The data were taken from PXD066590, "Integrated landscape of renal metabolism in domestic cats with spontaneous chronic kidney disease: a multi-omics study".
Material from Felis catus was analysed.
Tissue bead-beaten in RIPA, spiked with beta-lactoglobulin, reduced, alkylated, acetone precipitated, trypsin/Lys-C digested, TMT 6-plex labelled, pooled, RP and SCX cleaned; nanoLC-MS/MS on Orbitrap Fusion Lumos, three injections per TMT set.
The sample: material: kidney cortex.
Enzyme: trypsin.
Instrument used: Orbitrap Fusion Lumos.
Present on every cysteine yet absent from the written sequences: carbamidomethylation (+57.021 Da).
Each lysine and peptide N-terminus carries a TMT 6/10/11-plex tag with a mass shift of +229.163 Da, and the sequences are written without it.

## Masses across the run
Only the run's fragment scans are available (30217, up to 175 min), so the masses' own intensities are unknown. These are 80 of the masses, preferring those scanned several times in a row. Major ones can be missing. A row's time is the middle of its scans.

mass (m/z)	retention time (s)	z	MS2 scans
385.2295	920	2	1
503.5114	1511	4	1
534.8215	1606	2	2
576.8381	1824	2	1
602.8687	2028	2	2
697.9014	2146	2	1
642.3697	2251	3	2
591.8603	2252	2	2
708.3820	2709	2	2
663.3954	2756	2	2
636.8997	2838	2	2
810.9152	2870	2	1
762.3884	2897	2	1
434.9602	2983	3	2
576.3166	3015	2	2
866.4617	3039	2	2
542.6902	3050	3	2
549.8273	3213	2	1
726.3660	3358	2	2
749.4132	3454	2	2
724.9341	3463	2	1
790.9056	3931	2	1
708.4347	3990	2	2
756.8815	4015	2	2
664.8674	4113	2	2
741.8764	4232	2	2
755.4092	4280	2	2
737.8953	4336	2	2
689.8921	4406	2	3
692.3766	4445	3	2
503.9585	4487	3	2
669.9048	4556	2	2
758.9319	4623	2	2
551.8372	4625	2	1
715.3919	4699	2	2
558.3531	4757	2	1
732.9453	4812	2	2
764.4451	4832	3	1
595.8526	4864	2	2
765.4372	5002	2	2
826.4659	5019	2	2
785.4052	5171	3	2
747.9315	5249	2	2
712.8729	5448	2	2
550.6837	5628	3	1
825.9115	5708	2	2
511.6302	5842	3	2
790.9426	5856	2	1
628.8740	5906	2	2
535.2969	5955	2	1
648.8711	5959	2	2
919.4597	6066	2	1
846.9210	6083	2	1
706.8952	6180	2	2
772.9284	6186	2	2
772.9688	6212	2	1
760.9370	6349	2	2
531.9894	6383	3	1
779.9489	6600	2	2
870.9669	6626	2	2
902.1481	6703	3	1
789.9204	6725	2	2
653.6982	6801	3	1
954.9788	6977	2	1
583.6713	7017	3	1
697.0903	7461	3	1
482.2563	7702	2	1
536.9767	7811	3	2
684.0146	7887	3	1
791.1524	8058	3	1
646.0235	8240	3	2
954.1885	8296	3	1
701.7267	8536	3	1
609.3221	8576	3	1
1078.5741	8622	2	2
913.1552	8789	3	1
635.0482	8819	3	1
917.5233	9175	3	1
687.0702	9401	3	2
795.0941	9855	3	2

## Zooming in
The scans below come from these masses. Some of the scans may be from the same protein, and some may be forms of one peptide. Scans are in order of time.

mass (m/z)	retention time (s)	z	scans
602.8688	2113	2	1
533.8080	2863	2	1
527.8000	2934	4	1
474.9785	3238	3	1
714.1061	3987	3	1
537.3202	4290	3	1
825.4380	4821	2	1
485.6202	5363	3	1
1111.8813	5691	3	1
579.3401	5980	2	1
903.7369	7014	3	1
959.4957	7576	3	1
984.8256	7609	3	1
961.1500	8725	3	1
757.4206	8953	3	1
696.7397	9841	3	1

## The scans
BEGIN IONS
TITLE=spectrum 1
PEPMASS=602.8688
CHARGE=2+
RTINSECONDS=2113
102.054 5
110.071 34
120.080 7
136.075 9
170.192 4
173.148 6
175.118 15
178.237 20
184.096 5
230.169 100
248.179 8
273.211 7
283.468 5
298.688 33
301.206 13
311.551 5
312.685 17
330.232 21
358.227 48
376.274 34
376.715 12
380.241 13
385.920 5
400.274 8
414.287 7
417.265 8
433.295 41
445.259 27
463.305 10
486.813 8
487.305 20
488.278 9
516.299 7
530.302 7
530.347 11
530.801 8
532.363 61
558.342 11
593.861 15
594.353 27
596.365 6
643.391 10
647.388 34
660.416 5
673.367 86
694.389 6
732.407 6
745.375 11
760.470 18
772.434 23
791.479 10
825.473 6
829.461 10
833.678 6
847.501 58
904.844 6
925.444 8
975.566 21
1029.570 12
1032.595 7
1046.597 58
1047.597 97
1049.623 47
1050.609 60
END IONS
Rank 1: QSIDVGK, near certain, 99%
Source protein: Adrenal ferredoxin (FDX1, A0ABI7XKX0)
Fragment matches:
mz,ion
230.169,intact tag
330.232,a1
358.227,b1
376.274,y1
417.265,a2
433.295,y2
445.259,b2
530.347,a3
532.363,y3
558.342,b3
593.861,precursor-H2O²⁺
594.353,precursor-NH3²⁺
647.388,y4
673.367,b4
760.470,y5
772.434,b5
829.461,b6
847.501,y6

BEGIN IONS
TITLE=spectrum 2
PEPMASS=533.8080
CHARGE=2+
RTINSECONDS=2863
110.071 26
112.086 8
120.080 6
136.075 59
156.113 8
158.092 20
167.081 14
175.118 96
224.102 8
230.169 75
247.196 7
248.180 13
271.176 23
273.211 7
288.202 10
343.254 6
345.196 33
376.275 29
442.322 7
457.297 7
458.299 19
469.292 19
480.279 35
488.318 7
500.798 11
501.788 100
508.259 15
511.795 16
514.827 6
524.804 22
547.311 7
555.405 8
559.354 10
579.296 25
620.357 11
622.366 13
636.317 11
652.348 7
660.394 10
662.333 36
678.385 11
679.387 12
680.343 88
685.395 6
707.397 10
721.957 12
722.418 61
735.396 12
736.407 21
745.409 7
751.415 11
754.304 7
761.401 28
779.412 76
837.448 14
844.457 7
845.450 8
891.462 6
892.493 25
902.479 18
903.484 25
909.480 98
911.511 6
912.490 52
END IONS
Rank 1: DYATVLR, near certain, 99%
Source protein: Folate hydrolase 1 (FOLH1, A0ABI7Y0K5)
Fragment matches:
mz,ion
112.086,immonium R-NH3
136.075,immonium Y
158.092,y1-NH3
175.118,y1
230.169,intact tag
271.176,y2-NH3
288.202,y2
345.196,b1
488.318,y4
508.259,b2
524.804,precursor-H2O²⁺
559.354,y5
579.296,b3
652.348,a4
662.333,b4-H2O
680.343,b4
722.418,y6
751.415,a5
761.401,b5-H2O
779.412,b5
892.493,b6

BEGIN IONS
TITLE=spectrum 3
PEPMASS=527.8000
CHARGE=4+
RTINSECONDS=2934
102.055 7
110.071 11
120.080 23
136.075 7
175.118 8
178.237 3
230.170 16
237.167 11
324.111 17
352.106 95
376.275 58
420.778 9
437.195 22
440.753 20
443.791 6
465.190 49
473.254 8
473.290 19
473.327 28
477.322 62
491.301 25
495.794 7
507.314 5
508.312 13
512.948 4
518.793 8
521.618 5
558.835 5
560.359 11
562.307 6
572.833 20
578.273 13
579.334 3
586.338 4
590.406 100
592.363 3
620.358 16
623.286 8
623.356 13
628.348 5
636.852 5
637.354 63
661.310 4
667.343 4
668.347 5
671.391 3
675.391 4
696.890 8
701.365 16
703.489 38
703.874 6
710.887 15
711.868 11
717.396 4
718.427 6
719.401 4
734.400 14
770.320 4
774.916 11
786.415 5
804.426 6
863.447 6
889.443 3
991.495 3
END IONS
Rank 1: VAEKEEEFQSPK, near certain, 99%
Source protein: Inter-alpha-trypsin inhibitor heavy chain 4 (ITIH4, A0ABI7XZM6)
Fragment matches:
mz,ion
102.055,immonium E
120.080,immonium F
230.170,intact tag
237.167,y2²⁺
376.275,y1
443.791,b4²⁺
473.327,y2
508.312,b5²⁺
560.359,y3
572.833,b6²⁺
628.348,b7-H2O²⁺
637.354,b7²⁺
671.391,y4-NH3
710.887,b8²⁺
774.916,b9²⁺

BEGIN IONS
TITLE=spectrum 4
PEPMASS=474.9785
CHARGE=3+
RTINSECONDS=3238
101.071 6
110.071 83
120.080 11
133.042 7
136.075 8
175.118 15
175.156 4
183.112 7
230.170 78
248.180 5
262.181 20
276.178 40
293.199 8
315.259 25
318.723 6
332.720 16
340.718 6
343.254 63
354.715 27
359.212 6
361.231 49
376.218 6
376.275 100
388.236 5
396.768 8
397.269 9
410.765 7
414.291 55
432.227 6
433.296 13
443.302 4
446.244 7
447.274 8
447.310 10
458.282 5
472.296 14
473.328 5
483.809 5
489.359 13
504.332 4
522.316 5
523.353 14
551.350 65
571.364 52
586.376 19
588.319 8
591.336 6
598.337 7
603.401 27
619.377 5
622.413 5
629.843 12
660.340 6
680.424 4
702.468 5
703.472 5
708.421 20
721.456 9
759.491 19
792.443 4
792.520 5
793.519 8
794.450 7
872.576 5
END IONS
Rank 1: LAHLGVQVK, near certain, 99%
Source protein: Dolichyl-diphosphooligosaccharide--protein glycosyltransferase subunit 1 (RPN1, A0ABI7X082)
Fragment matches:
mz,ion
101.071,immonium Q
110.071,immonium H
230.170,intact tag
276.178,b3²⁺
315.259,a1
332.720,b4²⁺
343.254,b1
361.231,b5²⁺
376.275,y1
410.765,b6²⁺
414.291,b2
523.353,a3
551.350,b3
586.376,y3-NH3
603.401,y3
702.468,y4
721.456,b5
759.491,y5
872.576,y6

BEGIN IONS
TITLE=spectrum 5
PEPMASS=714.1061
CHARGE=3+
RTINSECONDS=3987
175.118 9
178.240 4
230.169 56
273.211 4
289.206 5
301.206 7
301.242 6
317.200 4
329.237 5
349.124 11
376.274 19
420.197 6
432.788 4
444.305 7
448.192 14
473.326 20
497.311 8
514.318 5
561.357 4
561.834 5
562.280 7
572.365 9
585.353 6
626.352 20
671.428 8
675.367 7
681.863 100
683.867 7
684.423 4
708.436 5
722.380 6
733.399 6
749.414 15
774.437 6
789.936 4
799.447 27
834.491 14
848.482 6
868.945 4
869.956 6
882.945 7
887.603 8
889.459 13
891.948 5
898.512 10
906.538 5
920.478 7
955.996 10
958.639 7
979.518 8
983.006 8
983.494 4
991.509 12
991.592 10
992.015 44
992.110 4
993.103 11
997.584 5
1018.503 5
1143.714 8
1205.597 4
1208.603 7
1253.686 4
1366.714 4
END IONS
Rank 1: VGQAVDVVGQAGKPK, near certain, 99%
Source protein: 26S proteasome non-ATPase regulatory subunit 2 (PSMD2, A0ABI7YNY0)
Fragment matches:
mz,ion
230.169,intact tag
301.242,a1
329.237,b1
376.274,y1
444.305,y4²⁺
473.326,y2
514.318,b3
572.365,y7²⁺
585.353,b4
671.428,y9²⁺
684.423,b5
799.447,b6
834.491,b13²⁺
887.603,y4
898.512,b7
906.538,y14²⁺
958.639,y5
997.584,b8
1143.714,y7
Likely co-fragmented peptide: ATCLVDEEEMKK, charge 3, m/z 714.06; its peaks: b3 562.280, b4 675.367, b5 774.437, b6 889.459, b7 1018.503, y7 1366.714

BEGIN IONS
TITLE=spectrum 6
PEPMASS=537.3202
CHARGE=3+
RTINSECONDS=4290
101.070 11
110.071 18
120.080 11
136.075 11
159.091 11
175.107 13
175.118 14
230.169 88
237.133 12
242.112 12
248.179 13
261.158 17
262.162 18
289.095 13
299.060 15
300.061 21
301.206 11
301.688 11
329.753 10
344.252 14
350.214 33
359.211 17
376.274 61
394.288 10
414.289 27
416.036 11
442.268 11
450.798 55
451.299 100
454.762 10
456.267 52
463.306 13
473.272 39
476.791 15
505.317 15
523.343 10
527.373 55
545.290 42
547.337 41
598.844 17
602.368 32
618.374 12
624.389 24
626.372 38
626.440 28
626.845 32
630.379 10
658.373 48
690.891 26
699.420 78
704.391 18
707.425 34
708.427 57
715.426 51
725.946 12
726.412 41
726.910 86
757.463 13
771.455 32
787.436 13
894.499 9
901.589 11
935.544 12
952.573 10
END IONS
Rank 1: EWIPRPPEK, near certain, 99%
Source protein: Platelet-activating factor acetylhydrolase IB subunit beta (PAFAH1B1, B0LSW3)
Fragment matches:
mz,ion
159.091,immonium W
230.169,intact tag
301.688,y3²⁺
350.214,y4²⁺
359.211,b1
376.274,y1
456.267,b5²⁺
476.791,y6²⁺
505.317,y2
545.290,b2
602.368,y3
626.372,y8²⁺
630.379,a3
658.373,b3
699.420,y4
894.499,b5-NH3
935.544,y6-NH3
952.573,y6
Likely co-fragmented peptide: ALLVTASQCQQPAGNK, charge 4, m/z 536.80; its peaks: b2 414.289, b3 527.373, y3 547.337, y4 618.374, b4 626.440, y5 715.426

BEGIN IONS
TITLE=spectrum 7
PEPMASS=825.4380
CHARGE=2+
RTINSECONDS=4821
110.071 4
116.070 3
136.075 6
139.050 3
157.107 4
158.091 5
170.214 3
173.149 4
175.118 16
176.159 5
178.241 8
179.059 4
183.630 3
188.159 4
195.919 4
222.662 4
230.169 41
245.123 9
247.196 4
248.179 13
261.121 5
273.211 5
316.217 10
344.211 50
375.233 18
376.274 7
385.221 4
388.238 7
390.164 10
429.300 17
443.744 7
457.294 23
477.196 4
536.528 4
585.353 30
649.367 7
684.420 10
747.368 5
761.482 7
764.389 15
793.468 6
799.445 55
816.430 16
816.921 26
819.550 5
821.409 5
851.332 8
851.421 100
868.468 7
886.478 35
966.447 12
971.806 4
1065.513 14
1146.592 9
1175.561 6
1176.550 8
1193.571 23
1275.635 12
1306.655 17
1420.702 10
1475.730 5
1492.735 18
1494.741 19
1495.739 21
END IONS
Rank 1: NIQVDSPYEISR, near certain, 99%
Source protein: Dolichyl-diphosphooligosaccharide--protein glycosyltransferase subunit 1 (RPN1, A0ABI7X082)
Fragment matches:
mz,ion
136.075,immonium Y
157.107,y1-H2O
158.091,y1-NH3
175.118,y1
230.169,intact tag
245.123,y2-NH3
261.121,internal-PY
316.217,a1
344.211,b1
375.233,y3
390.164,internal-PYE
429.300,a2
457.294,b2
477.196,internal-SPYE
585.353,b3
684.420,b4
747.368,y6-NH3
764.389,y6
799.445,b5
816.430,precursor-H2O²⁺
816.921,precursor-NH3²⁺
851.421,y7
868.468,b6-H2O
886.478,b6
966.447,y8
1065.513,y9
1146.592,b8
1175.561,y10-H2O
1176.550,y10-NH3
1193.571,y10
1275.635,b9
1306.655,y11

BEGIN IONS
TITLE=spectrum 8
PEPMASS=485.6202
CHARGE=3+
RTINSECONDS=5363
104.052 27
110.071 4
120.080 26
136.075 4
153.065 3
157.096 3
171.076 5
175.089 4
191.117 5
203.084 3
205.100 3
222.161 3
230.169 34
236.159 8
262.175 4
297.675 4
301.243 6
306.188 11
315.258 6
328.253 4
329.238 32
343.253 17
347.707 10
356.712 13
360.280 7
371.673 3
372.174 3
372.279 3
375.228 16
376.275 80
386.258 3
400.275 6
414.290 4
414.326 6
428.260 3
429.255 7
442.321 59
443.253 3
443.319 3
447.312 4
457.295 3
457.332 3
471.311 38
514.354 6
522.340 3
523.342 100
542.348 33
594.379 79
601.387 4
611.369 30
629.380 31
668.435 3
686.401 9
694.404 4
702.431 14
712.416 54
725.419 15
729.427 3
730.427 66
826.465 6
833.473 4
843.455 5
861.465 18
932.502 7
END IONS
Rank 1: IQASTMAFK, near certain, 99%
Source protein: Transgelin (TAGLN2, A0ABI7XMM5)
Fragment matches:
mz,ion
104.052,immonium M
120.080,immonium F
175.089,internal-MA-CO
203.084,internal-MA
230.169,intact tag
262.175,y2²⁺
315.258,a1
343.253,b1
376.275,y1
443.319,a2
471.311,b2
514.354,a3
523.342,y2
542.348,b3
594.379,y3
601.387,a4
611.369,b4-H2O
629.380,b4
702.431,a5
712.416,b5-H2O
725.419,y4
730.427,b5
826.465,y5
833.473,a6
843.455,b6-H2O
861.465,b6
932.502,b7

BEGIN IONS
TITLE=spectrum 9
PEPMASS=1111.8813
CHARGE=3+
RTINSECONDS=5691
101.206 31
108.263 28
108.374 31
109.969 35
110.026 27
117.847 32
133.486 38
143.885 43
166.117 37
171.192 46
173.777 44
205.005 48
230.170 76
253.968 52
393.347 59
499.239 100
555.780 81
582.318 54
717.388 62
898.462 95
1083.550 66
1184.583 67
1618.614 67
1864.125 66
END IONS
Rank 1: HSQGPM(ox)NLLSDPDQGVEVTGQYETEK, toss-up, 60%
Source protein: Inter-alpha-trypsin inhibitor heavy chain 4 (ITIH4, A0ABI7XZM6), if the peptide is right
Fragment matches:
mz,ion
230.170,intact tag
499.239,b7²⁺
555.780,b8²⁺
582.318,b3
898.462,y5
1083.550,y7

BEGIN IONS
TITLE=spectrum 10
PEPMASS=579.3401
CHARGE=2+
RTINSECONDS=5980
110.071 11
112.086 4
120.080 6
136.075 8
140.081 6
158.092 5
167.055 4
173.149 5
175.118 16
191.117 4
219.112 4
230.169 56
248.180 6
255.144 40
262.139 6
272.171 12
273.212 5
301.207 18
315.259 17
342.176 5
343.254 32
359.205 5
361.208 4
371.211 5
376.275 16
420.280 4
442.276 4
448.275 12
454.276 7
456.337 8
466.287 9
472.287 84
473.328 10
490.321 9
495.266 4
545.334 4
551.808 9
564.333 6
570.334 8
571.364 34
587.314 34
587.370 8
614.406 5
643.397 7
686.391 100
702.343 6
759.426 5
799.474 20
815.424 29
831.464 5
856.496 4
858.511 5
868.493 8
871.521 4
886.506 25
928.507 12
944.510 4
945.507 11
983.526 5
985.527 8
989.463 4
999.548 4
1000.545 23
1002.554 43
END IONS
Rank 1: ILDDLSPR, near certain, 99%
Source protein: Inter-alpha-trypsin inhibitor heavy chain 4 (ITIH4, A0ABI7XZM6)
Fragment matches:
mz,ion
112.086,immonium R-NH3
158.092,y1-NH3
175.118,y1
230.169,intact tag
255.144,y2-NH3
272.171,y2
315.259,a1
342.176,y3-NH3
343.254,b1
359.205,y3
454.276,y4-H2O
456.337,b2
472.287,y4
570.334,precursor-H2O²⁺
571.364,b3
587.314,y5
686.391,b4
702.343,y6
799.474,b5
815.424,y7
858.511,a6
868.493,b6-H2O
886.506,b6

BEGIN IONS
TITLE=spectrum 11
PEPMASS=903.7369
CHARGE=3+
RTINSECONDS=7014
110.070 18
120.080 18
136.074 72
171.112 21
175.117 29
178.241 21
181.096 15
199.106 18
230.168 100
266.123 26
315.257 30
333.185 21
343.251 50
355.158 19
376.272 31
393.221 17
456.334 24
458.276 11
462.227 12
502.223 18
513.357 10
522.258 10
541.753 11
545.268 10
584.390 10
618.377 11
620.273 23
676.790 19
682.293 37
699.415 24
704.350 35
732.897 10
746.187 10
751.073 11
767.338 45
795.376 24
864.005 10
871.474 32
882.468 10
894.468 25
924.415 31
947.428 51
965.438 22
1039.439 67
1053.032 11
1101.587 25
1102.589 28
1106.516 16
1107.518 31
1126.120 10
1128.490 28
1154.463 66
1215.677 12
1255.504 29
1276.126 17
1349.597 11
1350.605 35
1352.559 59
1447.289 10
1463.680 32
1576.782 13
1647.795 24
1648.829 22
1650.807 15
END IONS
Rank 1: no peptide assigned

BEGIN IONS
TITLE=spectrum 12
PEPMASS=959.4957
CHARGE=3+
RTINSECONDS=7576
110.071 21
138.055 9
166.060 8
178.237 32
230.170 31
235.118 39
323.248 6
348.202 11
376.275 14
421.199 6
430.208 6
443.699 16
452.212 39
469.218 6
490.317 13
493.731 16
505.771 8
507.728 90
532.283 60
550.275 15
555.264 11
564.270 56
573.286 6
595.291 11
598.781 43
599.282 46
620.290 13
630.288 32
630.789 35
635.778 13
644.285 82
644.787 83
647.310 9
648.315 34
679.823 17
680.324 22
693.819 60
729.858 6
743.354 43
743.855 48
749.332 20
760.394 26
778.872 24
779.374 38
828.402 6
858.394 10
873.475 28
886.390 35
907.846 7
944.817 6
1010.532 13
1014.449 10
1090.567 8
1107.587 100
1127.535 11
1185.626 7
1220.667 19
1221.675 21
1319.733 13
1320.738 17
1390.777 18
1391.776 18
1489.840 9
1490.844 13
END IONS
Rank 1: no reliable match

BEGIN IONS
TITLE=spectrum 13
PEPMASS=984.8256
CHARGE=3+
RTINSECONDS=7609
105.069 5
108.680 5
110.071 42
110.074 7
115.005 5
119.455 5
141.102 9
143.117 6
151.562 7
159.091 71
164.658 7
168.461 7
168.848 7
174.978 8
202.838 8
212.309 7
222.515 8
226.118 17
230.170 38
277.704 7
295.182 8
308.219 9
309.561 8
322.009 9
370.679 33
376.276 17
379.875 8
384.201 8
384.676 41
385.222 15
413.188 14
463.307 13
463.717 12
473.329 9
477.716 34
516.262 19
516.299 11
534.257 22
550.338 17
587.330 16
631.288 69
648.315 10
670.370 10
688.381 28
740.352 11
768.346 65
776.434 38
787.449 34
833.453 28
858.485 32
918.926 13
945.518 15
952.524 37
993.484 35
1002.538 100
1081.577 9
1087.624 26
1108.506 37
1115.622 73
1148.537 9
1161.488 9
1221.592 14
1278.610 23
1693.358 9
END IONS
Rank 1: unknown

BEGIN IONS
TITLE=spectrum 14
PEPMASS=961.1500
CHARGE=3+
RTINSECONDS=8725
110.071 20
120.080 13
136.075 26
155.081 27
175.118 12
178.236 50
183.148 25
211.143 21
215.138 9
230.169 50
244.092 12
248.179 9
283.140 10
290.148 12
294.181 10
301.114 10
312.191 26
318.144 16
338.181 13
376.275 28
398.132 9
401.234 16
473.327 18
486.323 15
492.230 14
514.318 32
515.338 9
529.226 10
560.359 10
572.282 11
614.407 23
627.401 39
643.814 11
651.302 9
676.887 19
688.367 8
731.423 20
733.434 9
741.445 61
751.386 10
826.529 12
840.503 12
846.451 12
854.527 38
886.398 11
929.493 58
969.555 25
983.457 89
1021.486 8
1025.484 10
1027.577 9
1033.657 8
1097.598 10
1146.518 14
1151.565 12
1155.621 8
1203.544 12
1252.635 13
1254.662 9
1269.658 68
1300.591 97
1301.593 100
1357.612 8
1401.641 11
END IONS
Rank 1: GNILNLN(deam)GAGDPLTPGYPANEYAYR with an M+1 precursor, very likely, 90%
Source protein: Folate hydrolase 1 (FOLH1, A0ABI7Y0K5)
Fragment matches:
mz,ion
136.075,immonium Y
155.081,internal-PG
175.118,y1
183.148,internal-PL-CO
211.143,internal-PL
215.138,internal-LT
230.169,intact tag
244.092,internal-NE
283.140,internal-PAN
294.181,internal-PLT-H2O
301.114,internal-N(deam)GAG
312.191,internal-PLT
318.144,internal-PGY
338.181,y2
401.234,b2
486.323,a3
492.230,y8²⁺
514.318,b3
572.282,y4
627.401,b4
741.445,b5
826.529,a6
854.527,b6
886.398,y7
969.555,b7
983.457,y8
1146.518,y9
1203.544,y10
1252.635,b11-NH3
1269.658,b11
1300.591,y11
1301.593,y11 iso1
1401.641,y12

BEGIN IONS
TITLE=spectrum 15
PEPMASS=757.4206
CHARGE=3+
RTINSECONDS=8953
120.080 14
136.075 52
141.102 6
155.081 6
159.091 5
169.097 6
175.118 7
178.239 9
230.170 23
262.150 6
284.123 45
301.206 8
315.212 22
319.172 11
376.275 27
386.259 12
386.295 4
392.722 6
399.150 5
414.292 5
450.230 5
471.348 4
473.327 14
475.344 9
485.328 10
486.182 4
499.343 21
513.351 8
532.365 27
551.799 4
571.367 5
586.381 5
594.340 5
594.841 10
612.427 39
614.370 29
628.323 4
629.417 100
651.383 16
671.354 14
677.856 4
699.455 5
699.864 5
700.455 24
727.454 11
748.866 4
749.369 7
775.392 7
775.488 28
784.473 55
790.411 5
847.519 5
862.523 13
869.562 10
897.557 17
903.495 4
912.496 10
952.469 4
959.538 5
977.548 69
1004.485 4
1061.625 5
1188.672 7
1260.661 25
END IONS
Rank 1: GVILYSDPADYFAPGVK, near certain, 99%
Source protein: Folate hydrolase 1 (FOLH1, A0ABI7Y0K5)
Fragment matches:
mz,ion
120.080,immonium F
136.075,immonium Y
141.102,internal-PA-CO
155.081,internal-PG
169.097,internal-PA
230.170,intact tag
284.123,internal-DPA
315.212,y4²⁺
376.275,y1
386.259,b2
399.150,internal-DPAD
471.348,a3
475.344,y2
499.343,b3
532.365,y3
612.427,b4
629.417,y4
700.455,y5
775.488,b5
847.519,y6
862.523,b6
959.538,b7-H2O
977.548,b7
1260.661,b10

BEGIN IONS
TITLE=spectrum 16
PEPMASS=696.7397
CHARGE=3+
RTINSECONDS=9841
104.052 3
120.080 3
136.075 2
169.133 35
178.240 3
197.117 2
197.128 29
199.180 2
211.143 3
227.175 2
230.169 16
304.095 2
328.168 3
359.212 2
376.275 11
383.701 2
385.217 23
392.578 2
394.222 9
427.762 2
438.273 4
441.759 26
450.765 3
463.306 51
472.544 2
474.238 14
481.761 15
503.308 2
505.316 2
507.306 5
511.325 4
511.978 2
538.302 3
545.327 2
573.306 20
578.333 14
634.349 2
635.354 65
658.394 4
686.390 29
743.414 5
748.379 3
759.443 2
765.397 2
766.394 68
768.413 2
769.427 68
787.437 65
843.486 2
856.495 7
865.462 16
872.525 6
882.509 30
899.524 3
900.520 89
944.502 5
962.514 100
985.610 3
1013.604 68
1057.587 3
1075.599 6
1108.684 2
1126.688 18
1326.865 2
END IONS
Rank 1: EDVLTLLLPVMGDSK, near certain, 99%
Source protein: 26S proteasome non-ATPase regulatory subunit 2 (PSMD2, A0ABI7YNY0)
Fragment matches:
mz,ion
104.052,immonium M
169.133,internal-PV-CO
197.128,internal-PV
199.180,internal-LL-CO
211.143,internal-LP
227.175,internal-LL
230.169,intact tag
304.095,internal-MGD
328.168,internal-PVM
359.212,b1
376.275,y1
383.701,y5²⁺
463.306,y2
474.238,b2
481.761,y7²⁺
538.302,y8²⁺
573.306,b3
578.333,y3
635.354,y4
658.394,a4
686.390,b4
748.379,y5-H2O
759.443,a5
766.394,y5
769.427,b5-H2O
787.437,b5
856.495,y14-H2O²⁺
865.462,y6
872.525,a6
882.509,b6-H2O
900.520,b6
944.502,y7-H2O
962.514,y7
985.610,a7
1013.604,b7
1057.587,y8-H2O
1075.599,y8
1108.684,b8-H2O
1126.688,b8

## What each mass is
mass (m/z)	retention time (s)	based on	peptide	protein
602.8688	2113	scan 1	QSIDVGK	FDX1
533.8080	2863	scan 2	DYATVLR	FOLH1
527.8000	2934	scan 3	VAEKEEEFQSPK	ITIH4
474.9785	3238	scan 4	LAHLGVQVK	RPN1
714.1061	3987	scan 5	VGQAVDVVGQAGKPK	PSMD2
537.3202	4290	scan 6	EWIPRPPEK	PAFAH1B1
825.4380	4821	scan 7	NIQVDSPYEISR	RPN1
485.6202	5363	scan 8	IQASTMAFK	TAGLN2
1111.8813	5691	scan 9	HSQGPM(ox)NLLSDPDQGVEVTGQYETEK (uncertain)	ITIH4, if the peptide is right
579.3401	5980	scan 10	ILDDLSPR	ITIH4
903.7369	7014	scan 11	unknown	-
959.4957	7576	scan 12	unknown	-
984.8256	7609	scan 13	unknown	-
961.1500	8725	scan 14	GNILNLN(deam)GAGDPLTPGYPANEYAYR with an M+1 precursor	FOLH1
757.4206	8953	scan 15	GVILYSDPADYFAPGVK	FOLH1
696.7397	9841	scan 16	EDVLTLLLPVMGDSK	PSMD2

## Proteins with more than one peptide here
- Scans 2, 14 and 15: 3 peptides of Folate hydrolase 1 (FOLH1, A0ABI7Y0K5). These scans cover residues 225-241, 257-281 and 600-606 of its 751 residues.
- Scans 3 and 10: 2 peptides of Inter-alpha-trypsin inhibitor heavy chain 4 (ITIH4, A0ABI7XZM6). These scans cover residues 354-361 and 580-591 of its 988 residues. Scan 9 may belong here too.
- Scans 4 and 7: 2 peptides of Dolichyl-diphosphooligosaccharide--protein glycosyltransferase subunit 1 (RPN1, A0ABI7X082). These scans cover residues 81-89 and 380-391 of its 607 residues.
- Scans 5 and 16: 2 peptides of 26S proteasome non-ATPase regulatory subunit 2 (PSMD2, A0ABI7YNY0). These scans cover residues 480-494 and 831-845 of its 893 residues.